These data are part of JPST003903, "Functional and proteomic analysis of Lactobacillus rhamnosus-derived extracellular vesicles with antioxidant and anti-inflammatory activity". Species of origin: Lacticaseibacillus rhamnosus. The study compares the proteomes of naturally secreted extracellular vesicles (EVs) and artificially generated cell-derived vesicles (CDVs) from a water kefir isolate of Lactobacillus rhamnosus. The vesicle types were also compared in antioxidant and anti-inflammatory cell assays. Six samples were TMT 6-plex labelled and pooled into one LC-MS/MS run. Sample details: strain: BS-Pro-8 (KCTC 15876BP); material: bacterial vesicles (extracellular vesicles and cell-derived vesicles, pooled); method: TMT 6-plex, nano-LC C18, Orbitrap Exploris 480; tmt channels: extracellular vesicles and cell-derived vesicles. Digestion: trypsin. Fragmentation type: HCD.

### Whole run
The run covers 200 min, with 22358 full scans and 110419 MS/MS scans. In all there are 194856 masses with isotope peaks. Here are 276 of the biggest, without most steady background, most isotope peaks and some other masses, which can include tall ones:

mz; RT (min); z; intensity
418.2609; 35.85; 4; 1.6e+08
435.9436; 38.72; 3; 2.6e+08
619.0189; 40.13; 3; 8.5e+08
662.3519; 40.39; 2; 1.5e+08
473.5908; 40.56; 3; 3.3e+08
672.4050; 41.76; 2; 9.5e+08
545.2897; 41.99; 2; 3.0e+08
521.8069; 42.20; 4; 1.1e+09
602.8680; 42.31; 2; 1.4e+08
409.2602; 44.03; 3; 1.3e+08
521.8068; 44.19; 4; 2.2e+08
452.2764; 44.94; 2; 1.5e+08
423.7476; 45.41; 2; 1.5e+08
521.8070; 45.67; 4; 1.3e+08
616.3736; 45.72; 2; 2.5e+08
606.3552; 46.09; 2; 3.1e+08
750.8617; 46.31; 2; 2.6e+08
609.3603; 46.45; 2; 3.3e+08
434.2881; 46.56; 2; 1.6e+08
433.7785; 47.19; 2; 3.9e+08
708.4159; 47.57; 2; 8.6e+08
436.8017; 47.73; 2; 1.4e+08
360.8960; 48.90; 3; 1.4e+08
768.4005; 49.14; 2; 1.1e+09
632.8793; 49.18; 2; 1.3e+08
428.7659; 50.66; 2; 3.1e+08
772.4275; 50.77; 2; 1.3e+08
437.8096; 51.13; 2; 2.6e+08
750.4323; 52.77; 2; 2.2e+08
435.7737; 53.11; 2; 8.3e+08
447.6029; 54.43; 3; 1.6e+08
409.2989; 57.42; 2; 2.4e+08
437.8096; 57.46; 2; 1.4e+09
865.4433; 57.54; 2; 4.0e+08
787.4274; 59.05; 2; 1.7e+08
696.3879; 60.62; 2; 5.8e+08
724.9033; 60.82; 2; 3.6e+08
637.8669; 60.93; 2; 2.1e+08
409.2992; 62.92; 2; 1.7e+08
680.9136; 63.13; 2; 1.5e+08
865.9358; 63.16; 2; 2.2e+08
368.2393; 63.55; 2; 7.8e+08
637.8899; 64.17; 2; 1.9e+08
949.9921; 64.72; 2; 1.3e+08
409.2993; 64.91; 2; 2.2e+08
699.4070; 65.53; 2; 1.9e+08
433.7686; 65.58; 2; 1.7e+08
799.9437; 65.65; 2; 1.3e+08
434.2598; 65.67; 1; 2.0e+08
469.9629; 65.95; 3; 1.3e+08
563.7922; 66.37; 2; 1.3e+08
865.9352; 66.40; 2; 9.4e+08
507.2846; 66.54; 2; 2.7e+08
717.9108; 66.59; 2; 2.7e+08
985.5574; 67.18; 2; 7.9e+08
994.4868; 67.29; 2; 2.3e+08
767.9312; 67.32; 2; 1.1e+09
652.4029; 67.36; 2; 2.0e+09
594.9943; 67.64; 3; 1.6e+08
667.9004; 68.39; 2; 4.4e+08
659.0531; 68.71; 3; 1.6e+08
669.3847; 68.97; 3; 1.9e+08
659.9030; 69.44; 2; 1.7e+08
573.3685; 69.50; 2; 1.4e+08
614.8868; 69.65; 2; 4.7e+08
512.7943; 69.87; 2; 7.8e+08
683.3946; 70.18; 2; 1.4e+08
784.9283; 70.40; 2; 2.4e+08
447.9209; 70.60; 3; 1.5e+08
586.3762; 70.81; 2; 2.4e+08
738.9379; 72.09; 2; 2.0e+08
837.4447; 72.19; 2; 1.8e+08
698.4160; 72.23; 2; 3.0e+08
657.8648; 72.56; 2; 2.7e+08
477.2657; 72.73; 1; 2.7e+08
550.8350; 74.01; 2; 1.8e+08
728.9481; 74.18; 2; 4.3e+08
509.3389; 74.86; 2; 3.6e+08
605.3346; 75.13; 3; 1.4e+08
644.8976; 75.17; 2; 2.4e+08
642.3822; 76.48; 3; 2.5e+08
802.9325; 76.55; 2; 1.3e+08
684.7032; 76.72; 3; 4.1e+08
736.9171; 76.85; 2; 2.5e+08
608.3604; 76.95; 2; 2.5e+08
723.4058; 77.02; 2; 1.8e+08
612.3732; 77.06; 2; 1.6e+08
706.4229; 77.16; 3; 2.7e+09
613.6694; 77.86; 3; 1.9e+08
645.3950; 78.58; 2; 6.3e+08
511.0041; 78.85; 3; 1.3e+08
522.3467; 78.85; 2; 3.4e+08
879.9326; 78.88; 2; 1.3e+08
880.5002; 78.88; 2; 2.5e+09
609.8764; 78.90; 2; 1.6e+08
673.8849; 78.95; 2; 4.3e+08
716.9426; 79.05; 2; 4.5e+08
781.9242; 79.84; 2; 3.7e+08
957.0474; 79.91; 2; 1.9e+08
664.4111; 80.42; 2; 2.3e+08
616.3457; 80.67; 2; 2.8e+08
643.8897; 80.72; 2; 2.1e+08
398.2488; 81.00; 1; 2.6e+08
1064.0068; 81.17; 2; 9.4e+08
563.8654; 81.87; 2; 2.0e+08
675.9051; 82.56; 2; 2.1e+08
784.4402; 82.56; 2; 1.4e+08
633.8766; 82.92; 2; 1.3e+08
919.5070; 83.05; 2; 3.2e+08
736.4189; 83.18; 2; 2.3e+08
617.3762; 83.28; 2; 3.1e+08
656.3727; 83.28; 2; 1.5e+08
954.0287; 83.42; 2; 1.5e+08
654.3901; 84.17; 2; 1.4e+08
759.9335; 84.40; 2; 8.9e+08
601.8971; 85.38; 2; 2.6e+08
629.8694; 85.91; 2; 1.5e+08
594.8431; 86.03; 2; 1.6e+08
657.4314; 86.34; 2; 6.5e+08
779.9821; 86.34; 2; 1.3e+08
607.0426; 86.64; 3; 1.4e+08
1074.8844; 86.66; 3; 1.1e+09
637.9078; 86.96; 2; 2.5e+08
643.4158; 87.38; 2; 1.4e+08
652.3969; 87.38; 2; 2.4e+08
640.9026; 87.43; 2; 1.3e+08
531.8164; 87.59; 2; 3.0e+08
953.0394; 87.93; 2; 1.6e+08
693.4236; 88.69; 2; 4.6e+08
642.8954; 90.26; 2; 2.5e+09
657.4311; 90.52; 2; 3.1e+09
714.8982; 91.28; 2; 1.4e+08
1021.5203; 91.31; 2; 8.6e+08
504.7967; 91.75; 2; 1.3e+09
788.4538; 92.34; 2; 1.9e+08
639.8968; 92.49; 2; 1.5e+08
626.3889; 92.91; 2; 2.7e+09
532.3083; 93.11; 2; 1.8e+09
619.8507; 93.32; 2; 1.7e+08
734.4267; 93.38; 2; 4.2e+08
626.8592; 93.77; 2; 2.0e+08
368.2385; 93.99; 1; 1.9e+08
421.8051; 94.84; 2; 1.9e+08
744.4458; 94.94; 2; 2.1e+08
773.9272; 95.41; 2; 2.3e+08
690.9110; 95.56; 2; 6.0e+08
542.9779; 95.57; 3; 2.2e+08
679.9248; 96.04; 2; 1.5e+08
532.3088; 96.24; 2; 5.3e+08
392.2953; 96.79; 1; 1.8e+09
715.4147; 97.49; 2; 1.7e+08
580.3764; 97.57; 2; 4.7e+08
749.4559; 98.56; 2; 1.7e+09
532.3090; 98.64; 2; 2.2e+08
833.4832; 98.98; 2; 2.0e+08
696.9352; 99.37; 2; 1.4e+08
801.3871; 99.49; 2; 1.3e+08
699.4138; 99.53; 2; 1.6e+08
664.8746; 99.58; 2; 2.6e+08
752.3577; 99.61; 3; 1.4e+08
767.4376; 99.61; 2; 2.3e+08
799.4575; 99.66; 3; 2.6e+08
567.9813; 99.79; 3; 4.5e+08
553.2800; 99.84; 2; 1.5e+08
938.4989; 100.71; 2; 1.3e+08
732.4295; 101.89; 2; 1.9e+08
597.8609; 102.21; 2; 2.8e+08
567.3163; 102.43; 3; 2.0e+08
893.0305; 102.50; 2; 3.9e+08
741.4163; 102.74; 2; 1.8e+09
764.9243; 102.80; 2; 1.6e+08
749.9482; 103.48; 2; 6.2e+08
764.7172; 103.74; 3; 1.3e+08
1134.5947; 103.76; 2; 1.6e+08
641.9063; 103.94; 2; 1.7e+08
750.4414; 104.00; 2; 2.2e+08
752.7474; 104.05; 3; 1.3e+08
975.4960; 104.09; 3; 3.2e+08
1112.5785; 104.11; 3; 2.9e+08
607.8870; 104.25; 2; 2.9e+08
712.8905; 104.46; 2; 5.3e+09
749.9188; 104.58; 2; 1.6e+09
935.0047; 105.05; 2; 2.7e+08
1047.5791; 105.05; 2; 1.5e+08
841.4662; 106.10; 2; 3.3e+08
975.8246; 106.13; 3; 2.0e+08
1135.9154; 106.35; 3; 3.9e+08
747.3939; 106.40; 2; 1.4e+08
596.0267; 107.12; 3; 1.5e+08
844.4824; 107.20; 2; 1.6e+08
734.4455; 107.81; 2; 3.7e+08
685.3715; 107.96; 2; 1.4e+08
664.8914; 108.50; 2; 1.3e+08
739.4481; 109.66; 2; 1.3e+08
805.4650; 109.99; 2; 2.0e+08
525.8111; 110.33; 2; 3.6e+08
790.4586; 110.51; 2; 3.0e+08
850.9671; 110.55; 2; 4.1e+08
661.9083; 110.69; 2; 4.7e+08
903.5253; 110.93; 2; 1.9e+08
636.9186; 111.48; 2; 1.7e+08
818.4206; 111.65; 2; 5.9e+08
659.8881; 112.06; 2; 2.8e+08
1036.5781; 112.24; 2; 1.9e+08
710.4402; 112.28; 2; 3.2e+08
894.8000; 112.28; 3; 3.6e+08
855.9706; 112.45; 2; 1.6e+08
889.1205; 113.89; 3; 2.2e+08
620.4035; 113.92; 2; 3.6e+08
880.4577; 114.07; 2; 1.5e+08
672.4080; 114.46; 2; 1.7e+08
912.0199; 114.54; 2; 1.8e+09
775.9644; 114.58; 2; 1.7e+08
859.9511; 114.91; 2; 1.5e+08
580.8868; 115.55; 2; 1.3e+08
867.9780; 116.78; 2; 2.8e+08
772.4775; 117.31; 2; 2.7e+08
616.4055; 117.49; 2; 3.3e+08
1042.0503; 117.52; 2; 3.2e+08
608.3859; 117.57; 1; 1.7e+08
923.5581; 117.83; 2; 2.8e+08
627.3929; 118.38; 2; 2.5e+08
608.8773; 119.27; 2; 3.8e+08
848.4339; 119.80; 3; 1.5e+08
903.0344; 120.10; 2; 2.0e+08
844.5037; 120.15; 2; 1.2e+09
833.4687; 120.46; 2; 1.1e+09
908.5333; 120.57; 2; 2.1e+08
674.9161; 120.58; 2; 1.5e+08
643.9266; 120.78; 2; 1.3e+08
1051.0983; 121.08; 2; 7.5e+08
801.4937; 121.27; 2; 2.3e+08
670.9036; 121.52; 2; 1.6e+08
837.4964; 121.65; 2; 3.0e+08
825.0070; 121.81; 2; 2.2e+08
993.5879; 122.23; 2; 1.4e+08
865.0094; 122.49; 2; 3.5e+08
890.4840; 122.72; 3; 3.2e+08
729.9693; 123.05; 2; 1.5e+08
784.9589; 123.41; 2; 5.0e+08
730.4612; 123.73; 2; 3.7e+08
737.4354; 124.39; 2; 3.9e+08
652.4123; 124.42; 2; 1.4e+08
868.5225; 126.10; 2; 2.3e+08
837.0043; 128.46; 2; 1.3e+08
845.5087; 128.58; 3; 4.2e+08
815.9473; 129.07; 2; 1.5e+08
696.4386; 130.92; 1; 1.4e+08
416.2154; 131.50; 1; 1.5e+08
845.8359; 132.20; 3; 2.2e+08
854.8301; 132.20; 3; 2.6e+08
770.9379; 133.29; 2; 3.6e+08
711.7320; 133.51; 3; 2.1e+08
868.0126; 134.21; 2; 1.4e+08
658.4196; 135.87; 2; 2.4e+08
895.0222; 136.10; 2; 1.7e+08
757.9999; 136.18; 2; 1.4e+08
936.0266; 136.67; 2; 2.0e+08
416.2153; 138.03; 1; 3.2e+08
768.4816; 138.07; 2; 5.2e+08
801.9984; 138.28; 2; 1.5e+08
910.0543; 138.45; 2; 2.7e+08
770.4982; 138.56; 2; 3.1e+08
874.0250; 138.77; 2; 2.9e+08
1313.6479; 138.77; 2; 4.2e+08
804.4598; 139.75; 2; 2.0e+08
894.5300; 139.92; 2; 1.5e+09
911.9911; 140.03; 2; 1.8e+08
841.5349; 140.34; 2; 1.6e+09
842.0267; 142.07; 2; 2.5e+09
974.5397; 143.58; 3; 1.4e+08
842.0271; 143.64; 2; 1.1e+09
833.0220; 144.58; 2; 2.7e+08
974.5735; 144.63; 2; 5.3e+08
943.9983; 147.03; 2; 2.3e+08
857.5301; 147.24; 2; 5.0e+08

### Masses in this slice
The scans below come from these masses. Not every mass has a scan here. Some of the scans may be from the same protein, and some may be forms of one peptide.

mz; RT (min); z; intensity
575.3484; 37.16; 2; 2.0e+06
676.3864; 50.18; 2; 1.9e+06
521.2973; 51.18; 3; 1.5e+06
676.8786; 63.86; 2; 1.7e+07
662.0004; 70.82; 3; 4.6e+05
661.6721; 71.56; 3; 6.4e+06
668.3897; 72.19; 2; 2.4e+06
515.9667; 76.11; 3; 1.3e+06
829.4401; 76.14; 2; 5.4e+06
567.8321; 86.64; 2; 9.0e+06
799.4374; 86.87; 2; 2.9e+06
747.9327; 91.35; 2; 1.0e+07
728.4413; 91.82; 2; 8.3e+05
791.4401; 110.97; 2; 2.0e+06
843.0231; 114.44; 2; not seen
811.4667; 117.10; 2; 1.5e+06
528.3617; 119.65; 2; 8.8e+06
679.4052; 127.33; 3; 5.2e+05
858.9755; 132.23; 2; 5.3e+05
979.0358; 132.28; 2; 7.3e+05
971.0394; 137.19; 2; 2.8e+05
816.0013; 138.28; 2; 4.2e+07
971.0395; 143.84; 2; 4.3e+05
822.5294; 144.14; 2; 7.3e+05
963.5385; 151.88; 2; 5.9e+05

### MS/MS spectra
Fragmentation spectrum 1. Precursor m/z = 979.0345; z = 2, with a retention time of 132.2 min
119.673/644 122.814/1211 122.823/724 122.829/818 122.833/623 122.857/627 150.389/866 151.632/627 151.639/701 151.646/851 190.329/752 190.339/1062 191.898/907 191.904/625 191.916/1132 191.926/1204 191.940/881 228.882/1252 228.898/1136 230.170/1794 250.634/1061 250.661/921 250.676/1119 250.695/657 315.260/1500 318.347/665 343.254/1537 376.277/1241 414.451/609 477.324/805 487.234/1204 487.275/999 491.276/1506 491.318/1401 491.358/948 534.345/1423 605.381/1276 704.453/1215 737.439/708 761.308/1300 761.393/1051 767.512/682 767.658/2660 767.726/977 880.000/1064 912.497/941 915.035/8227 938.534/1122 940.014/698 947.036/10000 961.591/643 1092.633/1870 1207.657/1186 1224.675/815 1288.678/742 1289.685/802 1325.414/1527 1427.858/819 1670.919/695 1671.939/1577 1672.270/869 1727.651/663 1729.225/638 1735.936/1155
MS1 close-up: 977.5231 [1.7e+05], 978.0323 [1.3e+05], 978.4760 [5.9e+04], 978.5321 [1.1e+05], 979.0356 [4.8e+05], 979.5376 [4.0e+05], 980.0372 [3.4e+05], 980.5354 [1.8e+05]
Peaks accounted for: 376.277: y1 +K(tmt), 477.324: y2 +T, 534.345: y3 +G, 605.381: y4 +A, 704.453: y5 +V, 961.591: y8 +GSL, 1092.633: y9 +M, 1207.657: y10 +D, 343.254: b1 +(tmt)-L, 1288.678: b10-CH4SO, 315.260: a1, 947.036: prec-CH4SO^2, 230.170: cleaved tag, 1289.685: b10-CH4SO+i
Possible sequences:
1. (tmt)-LM(ox)M(ox)LDMGSLVAGTK(tmt)	very strong

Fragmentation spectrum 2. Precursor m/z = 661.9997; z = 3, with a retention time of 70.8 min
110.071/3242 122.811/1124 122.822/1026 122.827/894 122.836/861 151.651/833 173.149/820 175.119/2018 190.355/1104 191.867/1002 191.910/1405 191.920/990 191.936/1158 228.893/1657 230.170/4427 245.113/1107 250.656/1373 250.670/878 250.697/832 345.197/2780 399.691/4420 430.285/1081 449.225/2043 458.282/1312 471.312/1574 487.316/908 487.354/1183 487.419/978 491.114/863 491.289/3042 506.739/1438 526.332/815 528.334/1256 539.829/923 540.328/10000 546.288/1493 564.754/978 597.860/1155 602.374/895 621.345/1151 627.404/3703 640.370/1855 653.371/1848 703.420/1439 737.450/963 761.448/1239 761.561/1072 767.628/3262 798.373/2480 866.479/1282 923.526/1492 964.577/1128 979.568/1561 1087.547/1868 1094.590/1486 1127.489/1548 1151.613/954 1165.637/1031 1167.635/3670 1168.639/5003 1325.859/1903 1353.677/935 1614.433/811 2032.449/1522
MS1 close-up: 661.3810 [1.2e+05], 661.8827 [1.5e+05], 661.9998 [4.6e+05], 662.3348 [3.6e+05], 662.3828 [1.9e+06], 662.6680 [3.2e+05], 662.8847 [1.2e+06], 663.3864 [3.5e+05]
Peaks accounted for: 175.119: y1 +R, 546.288: y4 +EIE, 798.373: y6 +HD, 399.691: y6^2, 449.225: y7^2 +V, 506.739: y8^2 +D, 1127.489: y9 +N(deam), 471.312: b2 +(tmt)-QL, 528.334: b3 +G, 627.404: b4 +V, 1087.547: b8, 110.071: imm. H, 230.170: cleaved tag
Possible sequences:
1. (tmt)-QLGVTEN(deam)DVHDEIER	strong

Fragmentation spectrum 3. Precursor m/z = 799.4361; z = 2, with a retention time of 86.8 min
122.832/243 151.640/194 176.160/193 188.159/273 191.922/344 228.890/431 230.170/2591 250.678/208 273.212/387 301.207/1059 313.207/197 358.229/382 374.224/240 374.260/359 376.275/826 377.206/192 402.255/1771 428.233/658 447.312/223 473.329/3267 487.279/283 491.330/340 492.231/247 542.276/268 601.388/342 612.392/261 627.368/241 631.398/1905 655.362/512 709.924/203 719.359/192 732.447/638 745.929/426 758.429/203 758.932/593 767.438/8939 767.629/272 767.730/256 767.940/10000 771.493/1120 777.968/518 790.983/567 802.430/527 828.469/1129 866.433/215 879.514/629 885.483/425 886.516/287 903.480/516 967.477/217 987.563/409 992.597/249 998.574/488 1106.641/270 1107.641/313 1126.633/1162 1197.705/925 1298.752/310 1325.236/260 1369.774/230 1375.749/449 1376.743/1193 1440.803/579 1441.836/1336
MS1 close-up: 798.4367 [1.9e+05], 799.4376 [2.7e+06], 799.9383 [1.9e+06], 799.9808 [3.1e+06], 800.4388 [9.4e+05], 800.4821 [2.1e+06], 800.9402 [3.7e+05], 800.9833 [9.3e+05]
Peaks accounted for: 376.275: y1 +K(tmt), 447.312: y2 +A, 631.398: y4 +PS, 732.447: y5 +T, 879.514: y6 +F, 992.597: y7 +L, 1106.641: y8 +N, 377.206: b1 +(tmt)-M(ox), 492.231: b2 +D, 719.359: b4 +NL, 866.433: b5 +F, 967.477: b6 +T, 428.233: b2-CH4SO, 542.276: b3-CH4SO, 655.362: b4-CH4SO, 802.430: b5-CH4SO, 903.480: b6-CH4SO, 767.438: prec-CH4SO^2, 230.170: cleaved tag, 767.940: prec-CH4SO^2+i, 1107.641: y8+i
Possible sequences:
1. (tmt)-M(ox)DNLFTPSAK(tmt)	strong
Further peaks fit a co-eluting peptide: (tmt)-ATPITDGLQPK(tmt)/2 at m/z 799.98, with 402.255: b2, 473.329: y2, 601.388: y3, 612.392: b4, 771.493: y5, 828.469: b6, 885.483: b7, 886.516: y6, 987.563: y7, 998.574: b8, 1126.633: b9, 1197.705: y9, 1298.752: y10

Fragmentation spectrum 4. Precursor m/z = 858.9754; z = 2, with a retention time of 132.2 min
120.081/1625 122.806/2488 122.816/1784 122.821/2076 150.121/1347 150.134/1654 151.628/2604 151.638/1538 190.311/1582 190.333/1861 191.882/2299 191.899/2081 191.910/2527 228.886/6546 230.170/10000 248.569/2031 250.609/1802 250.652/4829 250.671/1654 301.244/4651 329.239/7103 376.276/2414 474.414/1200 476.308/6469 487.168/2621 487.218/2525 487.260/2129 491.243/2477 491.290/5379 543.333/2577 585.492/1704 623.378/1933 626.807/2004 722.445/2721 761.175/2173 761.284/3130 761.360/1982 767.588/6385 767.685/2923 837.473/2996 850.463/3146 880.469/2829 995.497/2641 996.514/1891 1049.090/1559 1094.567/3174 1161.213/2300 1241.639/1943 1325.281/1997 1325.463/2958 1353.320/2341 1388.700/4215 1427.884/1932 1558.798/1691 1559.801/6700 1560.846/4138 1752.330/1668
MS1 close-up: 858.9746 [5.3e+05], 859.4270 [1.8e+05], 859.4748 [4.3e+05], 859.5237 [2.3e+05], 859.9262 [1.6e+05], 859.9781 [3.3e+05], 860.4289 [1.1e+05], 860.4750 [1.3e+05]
Peaks accounted for: 376.276: y1 +K(tmt), 880.469: y5, 995.497: y6 +D, 1094.567: y7 +V, 1241.639: y8 +F, 1388.700: y9 +F, 329.239: b1 +(tmt)-V, 476.308: b2 +F, 623.378: b3 +F, 722.445: b4 +V, 837.473: b5 +D, 301.244: a1, 850.463: prec-NH3^2, 120.081: imm. F, 230.170: cleaved tag
Possible sequences:
1. (tmt)-VFFVDENNFK(tmt)	very strong

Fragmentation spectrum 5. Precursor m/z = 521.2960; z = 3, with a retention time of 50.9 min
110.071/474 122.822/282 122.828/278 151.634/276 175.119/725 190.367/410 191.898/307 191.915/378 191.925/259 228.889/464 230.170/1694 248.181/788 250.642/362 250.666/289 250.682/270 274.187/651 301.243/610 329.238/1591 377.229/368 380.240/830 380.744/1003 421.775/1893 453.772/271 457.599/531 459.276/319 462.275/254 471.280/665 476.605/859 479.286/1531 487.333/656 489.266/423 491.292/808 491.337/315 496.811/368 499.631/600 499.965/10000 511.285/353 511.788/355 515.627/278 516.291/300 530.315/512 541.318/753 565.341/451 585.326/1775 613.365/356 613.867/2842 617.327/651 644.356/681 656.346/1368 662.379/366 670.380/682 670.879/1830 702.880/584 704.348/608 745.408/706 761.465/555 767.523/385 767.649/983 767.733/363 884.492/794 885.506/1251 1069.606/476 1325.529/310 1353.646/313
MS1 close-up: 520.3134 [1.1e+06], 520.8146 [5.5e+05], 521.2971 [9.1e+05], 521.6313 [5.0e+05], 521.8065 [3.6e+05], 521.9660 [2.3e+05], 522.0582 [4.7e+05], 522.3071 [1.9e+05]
Peaks accounted for: 175.119: y1 +R, 453.772: y5^2, 511.285: y6^2 +D, 617.327: y8^2 +PD, 329.238: b1 +(tmt)-V, 541.318: b3 +PD, 656.346: b4 +D, 421.775: y5-CH4SO^2, 479.286: y6-CH4SO^2, 585.326: y8-CH4SO^2, 301.243: a1, 499.965: prec-CH4SO^3, 515.627: prec-NH3^3, 230.170: cleaved tag, 511.788: y6^2+i
Possible sequences:
1. (tmt)-VPDDM(ox)LNK(tmt)R	weak

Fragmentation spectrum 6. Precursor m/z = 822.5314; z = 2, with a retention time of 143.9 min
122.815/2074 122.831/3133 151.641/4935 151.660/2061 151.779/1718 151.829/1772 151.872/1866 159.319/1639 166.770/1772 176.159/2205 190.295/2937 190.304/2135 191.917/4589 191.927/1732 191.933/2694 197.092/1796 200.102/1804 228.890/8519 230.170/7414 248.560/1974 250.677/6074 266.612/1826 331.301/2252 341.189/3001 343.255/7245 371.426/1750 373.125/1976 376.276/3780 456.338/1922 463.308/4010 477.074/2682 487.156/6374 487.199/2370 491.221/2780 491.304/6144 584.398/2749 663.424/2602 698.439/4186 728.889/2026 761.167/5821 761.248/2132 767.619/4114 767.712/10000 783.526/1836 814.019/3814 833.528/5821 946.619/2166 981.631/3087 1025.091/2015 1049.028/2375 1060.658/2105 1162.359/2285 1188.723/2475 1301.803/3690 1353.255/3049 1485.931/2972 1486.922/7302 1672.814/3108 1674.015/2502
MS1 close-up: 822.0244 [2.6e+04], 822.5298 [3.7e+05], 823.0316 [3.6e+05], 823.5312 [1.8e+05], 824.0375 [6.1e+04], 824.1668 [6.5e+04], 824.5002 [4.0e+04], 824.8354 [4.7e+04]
Peaks accounted for: 376.276: y1 +K(tmt), 463.308: y2 +S, 663.424: y4 +SL, 833.528: y6 +GL, 946.619: y7 +L, 1060.658: y8 +N, 1188.723: y9 +Q, 1301.803: y10 +L, 343.255: b1 +(tmt)-I, 456.338: b2 +L, 584.398: b3 +Q, 698.439: b4 +N, 981.631: b7 +LGL, 814.019: prec-NH3^2, 230.170: cleaved tag
Possible sequences:
1. (tmt)-ILQNLGLSLSK(tmt)	very strong

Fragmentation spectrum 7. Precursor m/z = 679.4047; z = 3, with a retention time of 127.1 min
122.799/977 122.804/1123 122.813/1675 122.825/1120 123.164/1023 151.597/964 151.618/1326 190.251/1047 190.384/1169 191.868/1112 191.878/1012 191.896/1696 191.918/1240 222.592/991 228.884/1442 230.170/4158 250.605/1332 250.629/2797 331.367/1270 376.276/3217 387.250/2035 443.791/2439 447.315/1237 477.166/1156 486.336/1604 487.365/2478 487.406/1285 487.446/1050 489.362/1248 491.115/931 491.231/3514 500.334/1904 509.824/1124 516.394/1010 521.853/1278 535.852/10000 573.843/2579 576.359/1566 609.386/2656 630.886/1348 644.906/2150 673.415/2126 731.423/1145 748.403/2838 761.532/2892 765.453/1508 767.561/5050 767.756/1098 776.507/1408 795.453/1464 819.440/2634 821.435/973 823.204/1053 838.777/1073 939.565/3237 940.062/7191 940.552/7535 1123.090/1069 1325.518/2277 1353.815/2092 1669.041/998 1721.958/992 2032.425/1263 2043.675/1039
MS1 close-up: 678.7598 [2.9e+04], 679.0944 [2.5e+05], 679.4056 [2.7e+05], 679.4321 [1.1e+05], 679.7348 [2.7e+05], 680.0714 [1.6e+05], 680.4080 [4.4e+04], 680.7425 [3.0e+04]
Peaks accounted for: 376.276: y1 +K(tmt), 447.315: y2 +A, 576.359: y3 +E, 748.403: y5 +GD, 819.440: y6 +A, 387.250: b3^2 +(tmt)-GK(tmt)E, 443.791: b4^2 +I, 500.334: b5^2 +L, 535.852: b6^2 +A, 609.386: b7^2 +F, 644.906: b8^2 +A, 673.415: b9^2 +G, 795.453: b11^2 +DE, 230.170: cleaved tag
Possible sequences:
1. (tmt)-GK(tmt)EILAFAGDEAK(tmt)	very strong

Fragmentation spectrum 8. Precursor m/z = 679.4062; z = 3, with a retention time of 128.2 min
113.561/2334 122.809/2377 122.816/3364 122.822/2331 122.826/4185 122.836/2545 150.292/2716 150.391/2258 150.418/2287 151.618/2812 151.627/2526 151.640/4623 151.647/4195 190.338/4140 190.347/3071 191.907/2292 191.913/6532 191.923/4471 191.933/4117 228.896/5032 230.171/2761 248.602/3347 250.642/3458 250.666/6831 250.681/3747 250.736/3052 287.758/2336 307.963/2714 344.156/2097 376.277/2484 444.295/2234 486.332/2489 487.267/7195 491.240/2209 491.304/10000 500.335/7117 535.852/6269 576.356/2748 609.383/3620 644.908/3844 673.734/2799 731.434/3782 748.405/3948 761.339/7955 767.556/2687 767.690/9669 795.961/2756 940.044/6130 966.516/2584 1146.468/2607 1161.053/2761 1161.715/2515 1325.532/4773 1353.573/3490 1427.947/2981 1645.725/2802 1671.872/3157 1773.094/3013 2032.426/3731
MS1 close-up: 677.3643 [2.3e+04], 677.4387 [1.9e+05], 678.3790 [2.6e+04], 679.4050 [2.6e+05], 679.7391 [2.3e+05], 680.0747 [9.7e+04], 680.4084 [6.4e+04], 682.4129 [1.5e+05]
The same precursor as scan 7. Recurring here: that scan's b5^2, b6^2, b7^2, b8^2, y1, y3 and y5.
Peaks accounted for: 376.277: y1 +K(tmt), 576.356: y3 +EA, 748.405: y5 +GD, 966.516: y7 +FA, 500.335: b5^2, 535.852: b6^2 +A, 609.383: b7^2 +F, 644.908: b8^2 +A, 673.734: prec-NH3^3, 230.171: cleaved tag
Possible sequences:
1. (tmt)-GK(tmt)EILAFAGDEAK(tmt)	very strong

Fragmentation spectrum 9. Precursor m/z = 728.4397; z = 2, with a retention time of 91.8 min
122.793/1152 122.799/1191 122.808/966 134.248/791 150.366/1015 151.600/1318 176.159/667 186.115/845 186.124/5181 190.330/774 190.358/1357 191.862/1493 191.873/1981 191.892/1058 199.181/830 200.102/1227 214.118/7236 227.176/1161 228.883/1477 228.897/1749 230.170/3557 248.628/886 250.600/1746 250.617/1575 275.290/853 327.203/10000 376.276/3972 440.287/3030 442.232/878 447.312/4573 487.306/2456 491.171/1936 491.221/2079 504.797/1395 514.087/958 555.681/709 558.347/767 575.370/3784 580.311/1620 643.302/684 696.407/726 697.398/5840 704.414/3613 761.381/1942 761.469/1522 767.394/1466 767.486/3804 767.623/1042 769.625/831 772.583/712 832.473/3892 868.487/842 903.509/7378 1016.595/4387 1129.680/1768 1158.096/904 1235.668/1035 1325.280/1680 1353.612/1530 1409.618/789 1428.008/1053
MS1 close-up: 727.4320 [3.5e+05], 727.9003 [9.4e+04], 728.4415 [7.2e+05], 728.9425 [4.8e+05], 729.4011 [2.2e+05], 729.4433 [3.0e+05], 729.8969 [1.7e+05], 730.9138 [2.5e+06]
Peaks accounted for: 376.276: y1 +K(tmt), 447.312: y2 +A, 575.370: y3 +Q, 704.414: y4 +E, 832.473: y5 +Q, 903.509: y6 +A, 1016.595: y7 +L, 1129.680: y8 +L, 214.118: b2 +NV, 327.203: b3 +L, 440.287: b4 +L, 558.347: y3-NH3, 186.124: a2, 199.181: int LL-CO, 200.102: int AQ, 227.176: int LL, 442.232: int LAQE, 230.170: cleaved tag
Possible sequences:
1. NVLLLAQEQAK(tmt)	very strong

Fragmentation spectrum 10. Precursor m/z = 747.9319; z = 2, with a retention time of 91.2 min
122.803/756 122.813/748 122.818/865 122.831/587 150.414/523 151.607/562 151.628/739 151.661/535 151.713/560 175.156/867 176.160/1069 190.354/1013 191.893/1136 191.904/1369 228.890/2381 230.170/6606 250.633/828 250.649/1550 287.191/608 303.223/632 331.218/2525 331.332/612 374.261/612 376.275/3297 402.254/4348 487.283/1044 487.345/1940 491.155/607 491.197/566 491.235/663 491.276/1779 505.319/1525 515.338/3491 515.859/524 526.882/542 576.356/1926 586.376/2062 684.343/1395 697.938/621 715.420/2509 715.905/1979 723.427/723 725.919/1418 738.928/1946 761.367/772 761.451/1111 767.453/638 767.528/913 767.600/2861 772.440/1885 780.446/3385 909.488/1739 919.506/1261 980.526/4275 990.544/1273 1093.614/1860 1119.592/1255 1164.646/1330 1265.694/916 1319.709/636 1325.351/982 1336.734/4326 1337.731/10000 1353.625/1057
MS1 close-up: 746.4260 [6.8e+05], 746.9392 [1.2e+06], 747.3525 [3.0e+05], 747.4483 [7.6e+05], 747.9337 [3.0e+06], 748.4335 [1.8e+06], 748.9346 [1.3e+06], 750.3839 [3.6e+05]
Peaks accounted for: 376.275: y1 +K(tmt), 505.319: y2 +E, 576.356: y3 +A, 723.427: y4 +F, 780.446: y5 +G, 909.488: y6 +E, 980.526: y7 +A, 1093.614: y8 +I, 1164.646: y9 +A, 331.218: b1 +(tmt)-T, 402.254: b2 +A, 515.338: b3 +I, 586.376: b4 +A, 715.420: b5 +E, 772.440: b6 +G, 919.506: b7 +F, 990.544: b8 +A, 1119.592: b9 +E, 303.223: a1, 374.261: a2, 487.345: a3, 738.928: prec-H2O^2, 230.170: cleaved tag
Possible sequences:
1. (tmt)-TAIAEGFAEK(tmt)	very strong

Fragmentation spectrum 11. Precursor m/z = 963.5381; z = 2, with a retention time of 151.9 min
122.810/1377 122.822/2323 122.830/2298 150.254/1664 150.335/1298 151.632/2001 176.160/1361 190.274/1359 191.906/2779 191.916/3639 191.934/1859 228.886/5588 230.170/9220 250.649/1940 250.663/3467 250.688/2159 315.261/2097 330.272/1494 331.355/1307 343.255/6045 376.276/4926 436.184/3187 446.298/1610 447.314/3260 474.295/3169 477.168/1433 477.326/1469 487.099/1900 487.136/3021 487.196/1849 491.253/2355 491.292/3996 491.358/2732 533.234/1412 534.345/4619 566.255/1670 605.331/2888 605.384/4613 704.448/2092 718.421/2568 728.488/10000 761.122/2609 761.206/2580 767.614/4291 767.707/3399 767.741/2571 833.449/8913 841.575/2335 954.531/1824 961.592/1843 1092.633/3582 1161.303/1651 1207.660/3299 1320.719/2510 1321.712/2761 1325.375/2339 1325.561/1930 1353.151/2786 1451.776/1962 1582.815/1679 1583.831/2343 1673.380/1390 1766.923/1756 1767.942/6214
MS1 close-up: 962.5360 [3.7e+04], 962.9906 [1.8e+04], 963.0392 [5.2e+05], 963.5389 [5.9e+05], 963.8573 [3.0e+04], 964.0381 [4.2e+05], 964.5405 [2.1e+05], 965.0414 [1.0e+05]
Peaks accounted for: 376.276: y1 +K(tmt), 477.326: y2 +T, 534.345: y3 +G, 605.384: y4 +A, 704.448: y5 +V, 961.592: y8 +GSL, 1092.633: y9 +M, 1207.660: y10 +D, 1451.776: y12 +ML, 1582.815: y13 +M, 343.255: b1 +(tmt)-L, 474.295: b2 +M, 605.331: b3 +M, 718.421: b4 +L, 833.449: b5 +D, 315.261: a1, 446.298: a2, 954.531: prec-NH3^2, 230.170: cleaved tag, 1583.831: y13+i
Possible sequences:
1. (tmt)-LMMLDMGSLVAGTK(tmt) via the M+1 peak	very strong

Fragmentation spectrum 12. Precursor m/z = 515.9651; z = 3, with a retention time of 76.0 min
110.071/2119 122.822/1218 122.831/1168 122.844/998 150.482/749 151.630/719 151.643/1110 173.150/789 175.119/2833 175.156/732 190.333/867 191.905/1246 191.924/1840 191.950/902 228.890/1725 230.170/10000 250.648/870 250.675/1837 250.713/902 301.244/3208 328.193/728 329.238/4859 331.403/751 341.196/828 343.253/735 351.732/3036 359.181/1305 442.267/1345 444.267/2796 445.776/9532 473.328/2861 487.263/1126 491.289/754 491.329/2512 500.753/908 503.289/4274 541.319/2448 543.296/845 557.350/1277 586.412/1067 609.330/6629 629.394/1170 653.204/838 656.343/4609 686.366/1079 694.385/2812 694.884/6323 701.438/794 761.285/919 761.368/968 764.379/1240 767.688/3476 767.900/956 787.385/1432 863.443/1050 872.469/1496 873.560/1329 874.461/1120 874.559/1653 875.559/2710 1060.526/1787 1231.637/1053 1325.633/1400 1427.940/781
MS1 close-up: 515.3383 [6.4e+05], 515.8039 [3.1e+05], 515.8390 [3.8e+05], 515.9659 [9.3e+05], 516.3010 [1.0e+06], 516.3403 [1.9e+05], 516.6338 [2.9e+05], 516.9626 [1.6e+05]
Peaks accounted for: 175.119: y1 +R, 445.776: y5^2, 503.289: y6^2 +D, 609.330: y8^2 +PD, 329.238: b1 +(tmt)-V, 541.319: b3 +PD, 656.343: b4 +D, 787.385: b5 +M, 629.394: y3-NH3, 301.244: a1, 230.170: cleaved tag
Possible sequences:
1. (tmt)-VPDDMLNK(tmt)R	moderate

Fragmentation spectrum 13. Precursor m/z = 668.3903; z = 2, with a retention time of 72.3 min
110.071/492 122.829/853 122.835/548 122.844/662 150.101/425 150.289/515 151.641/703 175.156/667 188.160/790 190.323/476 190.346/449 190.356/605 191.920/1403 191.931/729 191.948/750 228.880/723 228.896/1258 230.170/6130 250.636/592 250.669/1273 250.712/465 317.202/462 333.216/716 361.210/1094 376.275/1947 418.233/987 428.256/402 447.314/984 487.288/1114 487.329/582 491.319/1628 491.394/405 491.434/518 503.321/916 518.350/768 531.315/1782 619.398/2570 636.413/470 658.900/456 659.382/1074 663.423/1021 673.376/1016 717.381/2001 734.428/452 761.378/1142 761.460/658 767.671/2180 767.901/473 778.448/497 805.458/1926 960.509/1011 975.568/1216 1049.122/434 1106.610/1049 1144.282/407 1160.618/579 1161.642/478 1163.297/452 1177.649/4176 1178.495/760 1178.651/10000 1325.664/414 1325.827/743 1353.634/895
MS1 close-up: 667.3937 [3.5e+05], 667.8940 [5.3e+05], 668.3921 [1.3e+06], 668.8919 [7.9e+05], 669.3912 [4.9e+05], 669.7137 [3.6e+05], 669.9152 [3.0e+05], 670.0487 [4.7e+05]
Peaks accounted for: 376.275: y1 +K(tmt), 447.314: y2 +A, 518.350: y3 +A, 619.398: y4 +T, 734.428: y5 +D, 805.458: y6 +A, 975.568: y8 +GI, 361.210: b1 +(tmt)-M, 418.233: b2 +G, 531.315: b3 +I, 717.381: b5 +AD, 960.509: b8 +TAA, 333.216: a1, 503.321: a3, 659.382: prec-H2O^2, 230.170: cleaved tag
Possible sequences:
1. (tmt)-MGIADTAAK(tmt)	very strong

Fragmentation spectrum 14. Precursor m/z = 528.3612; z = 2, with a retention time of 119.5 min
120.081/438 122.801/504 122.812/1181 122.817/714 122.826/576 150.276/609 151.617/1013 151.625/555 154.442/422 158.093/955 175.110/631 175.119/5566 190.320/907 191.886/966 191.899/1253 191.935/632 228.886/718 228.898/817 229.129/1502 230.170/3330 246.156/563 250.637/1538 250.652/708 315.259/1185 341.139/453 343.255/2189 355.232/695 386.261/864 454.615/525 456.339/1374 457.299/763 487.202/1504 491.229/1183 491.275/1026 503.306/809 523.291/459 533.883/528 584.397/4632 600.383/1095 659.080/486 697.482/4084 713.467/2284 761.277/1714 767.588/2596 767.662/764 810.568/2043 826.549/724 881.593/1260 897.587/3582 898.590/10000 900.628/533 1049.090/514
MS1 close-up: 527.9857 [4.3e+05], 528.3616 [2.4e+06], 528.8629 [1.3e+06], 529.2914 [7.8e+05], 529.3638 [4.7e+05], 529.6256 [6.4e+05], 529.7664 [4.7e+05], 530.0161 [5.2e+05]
Peaks accounted for: 175.119: y1 +R, 246.156: y2 +A, 600.383: y5 +QIL, 713.467: y6 +I, 343.255: b1 +(tmt)-L, 456.339: b2 +I, 584.397: b3 +Q, 697.482: b4 +I, 810.568: b5 +L, 158.093: y1-NH3, 229.129: y2-NH3, 315.259: a1, 355.232: int IQI, 230.170: cleaved tag
Possible sequences:
1. (tmt)-LIQILAR	very strong

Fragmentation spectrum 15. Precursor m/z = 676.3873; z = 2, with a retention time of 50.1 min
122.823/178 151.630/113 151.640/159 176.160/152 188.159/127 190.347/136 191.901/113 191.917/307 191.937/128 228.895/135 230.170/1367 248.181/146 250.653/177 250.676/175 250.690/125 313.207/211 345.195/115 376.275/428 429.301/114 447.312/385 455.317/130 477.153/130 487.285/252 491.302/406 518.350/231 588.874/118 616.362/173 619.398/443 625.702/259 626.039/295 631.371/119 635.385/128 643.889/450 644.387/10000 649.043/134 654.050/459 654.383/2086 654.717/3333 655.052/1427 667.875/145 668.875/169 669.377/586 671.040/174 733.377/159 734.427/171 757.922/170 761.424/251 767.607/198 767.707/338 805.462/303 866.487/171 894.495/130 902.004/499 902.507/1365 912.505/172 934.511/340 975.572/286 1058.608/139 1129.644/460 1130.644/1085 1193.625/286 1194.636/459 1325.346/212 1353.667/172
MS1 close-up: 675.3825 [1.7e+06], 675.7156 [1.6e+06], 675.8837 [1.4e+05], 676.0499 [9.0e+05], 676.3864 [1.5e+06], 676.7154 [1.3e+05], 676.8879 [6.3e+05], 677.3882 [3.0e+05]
Compared with scan 13, this peptide measures about 15.99 Da heavier. Recurring here: scan 13's y1, y2, y3, y4, y5, y6 and y8. Shifted by that mass: scan 13's b5 to 733.377.
Peaks accounted for: 376.275: y1 +K(tmt), 447.312: y2 +A, 518.350: y3 +A, 619.398: y4 +T, 734.427: y5 +D, 805.462: y6 +A, 975.572: y8 +GI, 733.377: b5, 429.301: y2-H2O, 669.377: b5-CH4SO, 912.505: b8-CH4SO, 644.387: prec-CH4SO^2, 667.875: prec-NH3^2, 230.170: cleaved tag
Possible sequences:
1. (tmt)-M(ox)GIADTAAK(tmt)	strong

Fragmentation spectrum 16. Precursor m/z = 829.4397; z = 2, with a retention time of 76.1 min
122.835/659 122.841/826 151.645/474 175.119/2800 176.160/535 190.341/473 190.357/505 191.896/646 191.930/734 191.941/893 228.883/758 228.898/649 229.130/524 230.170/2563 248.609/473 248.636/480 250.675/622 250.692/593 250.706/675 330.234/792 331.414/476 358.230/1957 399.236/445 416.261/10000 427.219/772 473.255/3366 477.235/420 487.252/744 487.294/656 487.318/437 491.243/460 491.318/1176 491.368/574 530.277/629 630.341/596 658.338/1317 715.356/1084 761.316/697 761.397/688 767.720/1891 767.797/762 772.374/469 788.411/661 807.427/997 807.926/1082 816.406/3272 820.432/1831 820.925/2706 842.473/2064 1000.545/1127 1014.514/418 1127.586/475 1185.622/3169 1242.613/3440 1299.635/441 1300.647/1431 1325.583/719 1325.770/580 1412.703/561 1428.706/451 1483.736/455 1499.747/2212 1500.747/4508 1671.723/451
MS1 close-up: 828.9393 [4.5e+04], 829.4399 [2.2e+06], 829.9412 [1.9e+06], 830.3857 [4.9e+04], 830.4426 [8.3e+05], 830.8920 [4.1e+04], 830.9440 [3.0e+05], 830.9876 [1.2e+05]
Peaks accounted for: 175.119: y1 +R, 416.261: y4 +GLA, 842.473: y8, 1000.545: y10 +GT, 1185.622: y12 +GQ, 1300.647: y13 +D, 358.230: b1 +(tmt)-Q, 473.255: b2 +D, 530.277: b3 +G, 658.338: b4 +Q, 715.356: b5 +G, 816.406: b6 +T, 1014.514: b8 +PT, 1127.586: b9 +L, 1242.613: b10 +D, 1299.635: b11 +G, 229.130: y2-NH3, 399.236: y4-NH3, 330.234: a1, 630.341: a4, 788.411: a6, 820.432: prec-H2O^2, 820.925: prec-NH3^2, 427.219: int PTLD, 230.170: cleaved tag
Possible sequences:
1. (tmt)-QDGQGTPTLDGLAR	very strong

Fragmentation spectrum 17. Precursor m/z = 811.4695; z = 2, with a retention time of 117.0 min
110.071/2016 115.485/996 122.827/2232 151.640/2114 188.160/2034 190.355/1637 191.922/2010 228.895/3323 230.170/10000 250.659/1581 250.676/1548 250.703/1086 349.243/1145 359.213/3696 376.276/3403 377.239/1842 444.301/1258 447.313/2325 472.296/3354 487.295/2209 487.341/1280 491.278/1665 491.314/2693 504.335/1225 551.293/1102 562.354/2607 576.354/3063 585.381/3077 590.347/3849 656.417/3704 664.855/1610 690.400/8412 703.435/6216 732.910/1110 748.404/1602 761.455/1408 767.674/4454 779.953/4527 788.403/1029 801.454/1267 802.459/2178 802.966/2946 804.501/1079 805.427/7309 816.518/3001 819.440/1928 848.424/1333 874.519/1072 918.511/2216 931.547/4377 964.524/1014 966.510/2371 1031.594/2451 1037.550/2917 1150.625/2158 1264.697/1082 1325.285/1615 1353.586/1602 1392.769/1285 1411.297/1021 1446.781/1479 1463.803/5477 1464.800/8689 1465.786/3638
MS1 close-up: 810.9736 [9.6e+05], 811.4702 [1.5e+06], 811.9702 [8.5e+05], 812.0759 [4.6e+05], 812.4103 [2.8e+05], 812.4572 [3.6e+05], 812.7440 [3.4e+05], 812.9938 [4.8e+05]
Compared with scan 7, this peptide measures about 414.27 Da lighter. Recurring here: that scan's y1, y2, y3, y5 and y6.
Peaks accounted for: 376.276: y1 +K(tmt), 447.313: y2 +A, 576.354: y3 +E, 748.404: y5 +GD, 819.440: y6 +A, 966.510: y7 +F, 1037.550: y8 +A, 1150.625: y9 +L, 359.213: b1 +(tmt)-E, 472.296: b2 +I, 585.381: b3 +L, 656.417: b4 +A, 874.519: b6 +FA, 931.547: b7 +G, 444.301: a2, 802.459: prec-H2O^2, 230.170: cleaved tag, 802.966: prec-H2O^2+i
Possible sequences:
1. (tmt)-EILAFAGDEAK(tmt)	very strong

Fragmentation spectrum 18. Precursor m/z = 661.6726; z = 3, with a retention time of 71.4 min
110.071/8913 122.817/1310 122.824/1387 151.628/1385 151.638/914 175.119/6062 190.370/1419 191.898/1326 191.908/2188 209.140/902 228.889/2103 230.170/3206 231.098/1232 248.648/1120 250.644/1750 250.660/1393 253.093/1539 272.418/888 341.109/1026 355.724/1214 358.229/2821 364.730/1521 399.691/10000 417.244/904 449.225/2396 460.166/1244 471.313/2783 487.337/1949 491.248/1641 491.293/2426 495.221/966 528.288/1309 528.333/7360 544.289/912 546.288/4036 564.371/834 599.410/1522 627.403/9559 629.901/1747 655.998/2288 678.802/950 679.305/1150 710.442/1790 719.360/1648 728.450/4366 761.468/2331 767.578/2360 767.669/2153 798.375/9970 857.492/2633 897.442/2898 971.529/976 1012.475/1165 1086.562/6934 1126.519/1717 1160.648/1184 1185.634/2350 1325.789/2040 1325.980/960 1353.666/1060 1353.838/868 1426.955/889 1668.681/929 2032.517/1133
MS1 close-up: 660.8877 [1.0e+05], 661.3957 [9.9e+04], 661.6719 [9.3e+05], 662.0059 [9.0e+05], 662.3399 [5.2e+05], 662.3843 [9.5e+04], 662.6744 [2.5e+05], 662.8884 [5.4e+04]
Against scan 2, this peptide measures about 0.98 Da lighter. Recurring here: scan 2's b2, b3, b4, y1, y4, y6, y6^2 and y7^2. Moved by the same mass: that scan's b8 to 1086.562, y9 to 1126.519.
Peaks accounted for: 175.119: y1 +R, 417.244: y3 +IE, 546.288: y4 +E, 798.375: y6 +HD, 399.691: y6^2, 897.442: y7 +V, 449.225: y7^2, 1012.475: y8 +D, 1126.519: y9 +N, 678.802: y11^2 +TE, 358.229: b1 +(tmt)-Q, 471.313: b2 +L, 528.333: b3 +G, 627.403: b4 +V, 728.450: b5 +T, 857.492: b6 +E, 971.529: b7 +N, 1086.562: b8 +D, 1185.634: b9 +V, 719.360: b11^2 +HD, 710.442: b5-H2O, 599.410: a4, 655.998: prec-NH3^3, 231.098: int TE, 253.093: int HD, 460.166: int TEND, 495.221: int HDEI, 110.071: imm. H, 230.170: cleaved tag, 679.305: y11^2+i
Possible sequences:
1. (tmt)-QLGVTENDVHDEIER	very strong

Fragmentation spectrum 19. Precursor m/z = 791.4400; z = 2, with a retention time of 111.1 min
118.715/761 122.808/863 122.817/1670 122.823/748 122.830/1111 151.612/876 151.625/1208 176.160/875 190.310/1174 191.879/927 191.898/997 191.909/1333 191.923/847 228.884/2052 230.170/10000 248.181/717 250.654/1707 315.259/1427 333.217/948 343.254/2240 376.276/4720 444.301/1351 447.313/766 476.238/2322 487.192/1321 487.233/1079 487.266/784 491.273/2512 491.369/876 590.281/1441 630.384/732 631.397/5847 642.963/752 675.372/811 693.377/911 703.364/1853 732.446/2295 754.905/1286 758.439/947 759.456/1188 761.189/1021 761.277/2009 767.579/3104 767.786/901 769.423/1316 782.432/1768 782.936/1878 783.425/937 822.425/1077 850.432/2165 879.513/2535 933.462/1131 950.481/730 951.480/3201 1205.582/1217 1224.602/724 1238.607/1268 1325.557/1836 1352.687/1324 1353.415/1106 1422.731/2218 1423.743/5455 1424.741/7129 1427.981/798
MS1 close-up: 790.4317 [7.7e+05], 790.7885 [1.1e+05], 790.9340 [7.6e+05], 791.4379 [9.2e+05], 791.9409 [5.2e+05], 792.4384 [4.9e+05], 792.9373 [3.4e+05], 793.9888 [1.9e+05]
Relative to scan 3, the neutral mass is about 15.99 Da lighter. Shared peaks include that scan's y1, y2, y4, y5 and y6. Moved by the same mass: scan 3's b2 to 476.238, b4 to 703.364, b5 to 850.432, b6 to 951.480.
Peaks accounted for: 376.276: y1 +K(tmt), 447.313: y2 +A, 631.397: y4 +PS, 732.446: y5 +T, 879.513: y6 +F, 476.238: b2 +(tmt)-MD, 590.281: b3 +N, 703.364: b4 +L, 850.432: b5 +F, 951.480: b6 +T, 933.462: b6-H2O, 333.217: a1, 675.372: a4, 782.432: prec-H2O^2, 230.170: cleaved tag, 782.936: prec-H2O^2+i
Possible sequences:
1. (tmt)-MDNLFTPSAK(tmt)	very strong

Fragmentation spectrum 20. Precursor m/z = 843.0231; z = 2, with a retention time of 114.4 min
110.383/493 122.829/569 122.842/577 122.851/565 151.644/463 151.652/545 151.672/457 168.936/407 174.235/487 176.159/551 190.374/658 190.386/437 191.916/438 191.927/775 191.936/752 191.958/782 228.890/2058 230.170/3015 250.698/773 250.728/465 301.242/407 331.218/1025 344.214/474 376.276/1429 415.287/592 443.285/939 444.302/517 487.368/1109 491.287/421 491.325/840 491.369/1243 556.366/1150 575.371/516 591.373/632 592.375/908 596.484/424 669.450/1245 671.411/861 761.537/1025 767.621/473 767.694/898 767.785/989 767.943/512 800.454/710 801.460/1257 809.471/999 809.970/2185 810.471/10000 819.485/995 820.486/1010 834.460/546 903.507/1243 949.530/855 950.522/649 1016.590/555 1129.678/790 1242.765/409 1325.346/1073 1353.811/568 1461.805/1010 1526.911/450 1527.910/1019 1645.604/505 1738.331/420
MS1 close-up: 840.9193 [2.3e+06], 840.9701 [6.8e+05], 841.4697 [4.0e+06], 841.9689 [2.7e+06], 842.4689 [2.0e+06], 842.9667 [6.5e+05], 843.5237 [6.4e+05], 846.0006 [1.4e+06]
Against scan 9, this peptide measures about 229.17 Da heavier. Recurring here: that scan's y1, y3, y6, y7 and y8. Moved by the same mass: scan 9's b2 to 443.285, b3 to 556.366, b4 to 669.450.
Peaks accounted for: 376.276: y1 +K(tmt), 575.371: y3 +QA, 903.507: y6 +AQE, 1016.590: y7 +L, 1129.678: y8 +L, 1242.765: y9 +L, 671.411: y10^2 +V, 344.214: b1 +(tmt)-N, 443.285: b2 +V, 556.366: b3 +L, 669.450: b4 +L, 415.287: a2, 230.170: cleaved tag
Possible sequences:
1. (tmt)-NVLLLAQEQAK(tmt)	very strong

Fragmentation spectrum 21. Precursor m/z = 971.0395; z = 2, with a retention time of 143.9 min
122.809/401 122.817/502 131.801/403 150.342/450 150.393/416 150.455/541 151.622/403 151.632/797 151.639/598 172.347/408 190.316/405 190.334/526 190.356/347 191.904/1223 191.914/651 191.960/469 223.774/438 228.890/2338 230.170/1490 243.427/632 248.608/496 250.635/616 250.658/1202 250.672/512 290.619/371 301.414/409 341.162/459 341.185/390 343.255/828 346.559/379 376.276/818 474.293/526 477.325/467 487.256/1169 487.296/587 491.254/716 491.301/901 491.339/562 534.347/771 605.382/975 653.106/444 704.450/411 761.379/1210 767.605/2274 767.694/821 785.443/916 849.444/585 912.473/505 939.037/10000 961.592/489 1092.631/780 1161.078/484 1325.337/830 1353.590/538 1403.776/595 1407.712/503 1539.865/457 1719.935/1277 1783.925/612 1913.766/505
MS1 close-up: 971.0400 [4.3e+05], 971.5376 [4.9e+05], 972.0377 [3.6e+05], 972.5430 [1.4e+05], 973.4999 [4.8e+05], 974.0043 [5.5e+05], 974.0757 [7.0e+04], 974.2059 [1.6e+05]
Relative to scan 1, the neutral mass is about 15.99 Da lighter. The peaks in common include that scan's b1, y1, y2, y3, y4, y5, y8 and y9.
Peaks accounted for: 376.276: y1 +K(tmt), 477.325: y2 +T, 534.347: y3 +G, 605.382: y4 +A, 704.450: y5 +V, 961.592: y8 +GSL, 1092.631: y9 +M, 343.255: b1 +(tmt)-L, 474.293: b2 +M, 849.444: b5 +M(ox)LD, 1407.712: b11, 1403.776: y12-CH4SO, 785.443: b5-CH4SO, 939.037: prec-CH4SO^2, 230.170: cleaved tag
Possible sequences:
1. (tmt)-LMM(ox)LDMGSLVAGTK(tmt)	strong

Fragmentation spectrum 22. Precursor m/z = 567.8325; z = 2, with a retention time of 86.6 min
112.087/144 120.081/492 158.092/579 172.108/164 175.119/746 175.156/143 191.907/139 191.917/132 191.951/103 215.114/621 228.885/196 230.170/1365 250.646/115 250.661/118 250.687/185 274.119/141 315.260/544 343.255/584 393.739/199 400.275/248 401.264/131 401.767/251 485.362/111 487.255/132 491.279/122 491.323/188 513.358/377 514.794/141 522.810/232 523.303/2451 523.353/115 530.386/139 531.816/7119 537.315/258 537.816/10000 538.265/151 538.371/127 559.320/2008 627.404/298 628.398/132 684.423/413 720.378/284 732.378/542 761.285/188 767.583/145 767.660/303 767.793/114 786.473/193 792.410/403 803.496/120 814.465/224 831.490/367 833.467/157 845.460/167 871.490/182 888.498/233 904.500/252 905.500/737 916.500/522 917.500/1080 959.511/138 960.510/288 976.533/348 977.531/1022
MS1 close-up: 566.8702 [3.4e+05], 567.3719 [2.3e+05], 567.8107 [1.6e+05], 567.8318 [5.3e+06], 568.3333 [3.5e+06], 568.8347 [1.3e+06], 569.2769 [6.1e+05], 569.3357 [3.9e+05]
Peaks accounted for: 175.119: y1 +R, 343.255: b1 +(tmt)-I, 400.275: b2 +G, 513.358: b3 +I, 627.404: b4 +N, 158.092: y1-NH3, 215.114: y2-NH3, 315.260: a1, 485.362: a3, 559.320: prec-NH3^2, 112.087: imm. R-NH3, 120.081: imm. F, 230.170: cleaved tag
Possible sequences:
1. (tmt)-IGINEFGR	strong

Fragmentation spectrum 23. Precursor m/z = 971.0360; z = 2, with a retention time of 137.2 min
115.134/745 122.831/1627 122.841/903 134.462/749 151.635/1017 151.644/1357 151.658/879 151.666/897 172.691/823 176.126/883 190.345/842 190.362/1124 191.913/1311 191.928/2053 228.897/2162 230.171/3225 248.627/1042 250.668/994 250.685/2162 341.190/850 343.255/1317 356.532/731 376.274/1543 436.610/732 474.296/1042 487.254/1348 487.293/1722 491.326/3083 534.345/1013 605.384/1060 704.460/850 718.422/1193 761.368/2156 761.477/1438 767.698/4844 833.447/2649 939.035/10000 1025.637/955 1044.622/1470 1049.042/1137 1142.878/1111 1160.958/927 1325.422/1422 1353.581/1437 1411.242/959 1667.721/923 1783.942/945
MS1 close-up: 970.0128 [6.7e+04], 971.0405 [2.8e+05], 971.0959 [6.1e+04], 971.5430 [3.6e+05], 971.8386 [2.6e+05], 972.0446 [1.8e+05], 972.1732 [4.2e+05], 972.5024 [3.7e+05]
Same precursor as scan 21, but 7 min earlier. A modification may sit on another residue here, which would move the fragments between the two sites. Shared peaks include that scan's b1, b2, y1, y3 and y4.
Peaks accounted for: 376.274: y1 +K(tmt), 534.345: y3 +GT, 605.384: y4 +A, 343.255: b1 +(tmt)-L, 474.296: b2 +M, 718.422: b4 +ML, 833.447: b5 +D, 1044.622: y9-CH4SO, 939.035: prec-CH4SO^2, 230.171: cleaved tag
Possible sequences:
1. (tmt)-LMMLDM(ox)GSLVAGTK(tmt)	strong

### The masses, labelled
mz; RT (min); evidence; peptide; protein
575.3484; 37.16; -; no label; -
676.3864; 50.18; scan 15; (tmt)-M(ox)GIADTAAK(tmt); ATP-dependent Clp protease ATP-binding subunit (A0A0D6U9U8)
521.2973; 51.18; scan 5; (tmt)-VPDDM(ox)LNK(tmt)R (only a guess); ATP-dependent Clp protease ATP-binding subunit (A0A0D6U9U8), if the peptide is right
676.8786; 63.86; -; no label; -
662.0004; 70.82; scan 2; (tmt)-QLGVTEN(deam)DVHDEIER; ATP-dependent Clp protease ATP-binding subunit (A0A0D6U9U8)
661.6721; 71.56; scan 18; (tmt)-QLGVTENDVHDEIER; ATP-dependent Clp protease ATP-binding subunit (A0A0D6U9U8)
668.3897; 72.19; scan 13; (tmt)-MGIADTAAK(tmt); ATP-dependent Clp protease ATP-binding subunit (A0A0D6U9U8)
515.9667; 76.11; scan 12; (tmt)-VPDDMLNK(tmt)R (uncertain); ATP-dependent Clp protease ATP-binding subunit (A0A0D6U9U8), if the peptide is right
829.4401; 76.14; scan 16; (tmt)-QDGQGTPTLDGLAR; ATP-dependent Clp protease ATP-binding subunit (A0A0D6U9U8)
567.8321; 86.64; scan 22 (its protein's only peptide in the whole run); (tmt)-IGINEFGR; deoA (rests on one peptide)
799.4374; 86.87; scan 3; (tmt)-M(ox)DNLFTPSAK(tmt); ATP-dependent Clp protease ATP-binding subunit (A0A0D6U9U8)
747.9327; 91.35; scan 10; (tmt)-TAIAEGFAEK(tmt); ATP-dependent Clp protease ATP-binding subunit (A0A0D6U9U8)
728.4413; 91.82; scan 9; NVLLLAQEQAK(tmt); ATP-dependent Clp protease ATP-binding subunit (A0A0D6U9U8)
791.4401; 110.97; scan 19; (tmt)-MDNLFTPSAK(tmt); ATP-dependent Clp protease ATP-binding subunit (A0A0D6U9U8)
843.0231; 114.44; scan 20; (tmt)-NVLLLAQEQAK(tmt); ATP-dependent Clp protease ATP-binding subunit (A0A0D6U9U8)
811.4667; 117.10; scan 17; (tmt)-EILAFAGDEAK(tmt); ATP-dependent Clp protease ATP-binding subunit (A0A0D6U9U8)
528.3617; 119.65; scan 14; (tmt)-LIQILAR; ATP-dependent Clp protease ATP-binding subunit (A0A0D6U9U8)
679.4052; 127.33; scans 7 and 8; (tmt)-GK(tmt)EILAFAGDEAK(tmt); ATP-dependent Clp protease ATP-binding subunit (A0A0D6U9U8)
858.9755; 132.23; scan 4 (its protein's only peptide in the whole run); (tmt)-VFFVDENNFK(tmt); Diacylglycerol kinase (A0A0D6UCE1) (rests on one peptide)
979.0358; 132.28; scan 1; (tmt)-LM(ox)M(ox)LDMGSLVAGTK(tmt); ATP-dependent Clp protease ATP-binding subunit (A0A0D6U9U8)
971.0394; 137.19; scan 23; (tmt)-LMMLDM(ox)GSLVAGTK(tmt); ATP-dependent Clp protease ATP-binding subunit (A0A0D6U9U8)
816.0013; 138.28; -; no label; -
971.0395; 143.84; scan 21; (tmt)-LMM(ox)LDMGSLVAGTK(tmt); ATP-dependent Clp protease ATP-binding subunit (A0A0D6U9U8)
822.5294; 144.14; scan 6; (tmt)-ILQNLGLSLSK(tmt); ATP-dependent Clp protease ATP-binding subunit (A0A0D6U9U8)
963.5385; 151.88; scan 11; (tmt)-LMMLDMGSLVAGTK(tmt) via the M+1 peak; ATP-dependent Clp protease ATP-binding subunit (A0A0D6U9U8)

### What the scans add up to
- Scans 1, 2, 3, 6, 7, 8, 9, 10, 11, 13, 14, 15, 16, 17, 18, 19, 20, 21 and 23: 11 peptides of ATP-dependent Clp protease ATP-binding subunit (E6L36_02195, A0A0D6U9U8). These scans cover residues 1-21, 51-65, 89-101, 128-138, 147-155, 166-179, 203-209, 226-235 and 250-263 of its 835 residues. Scans 5 and 12 may belong here too.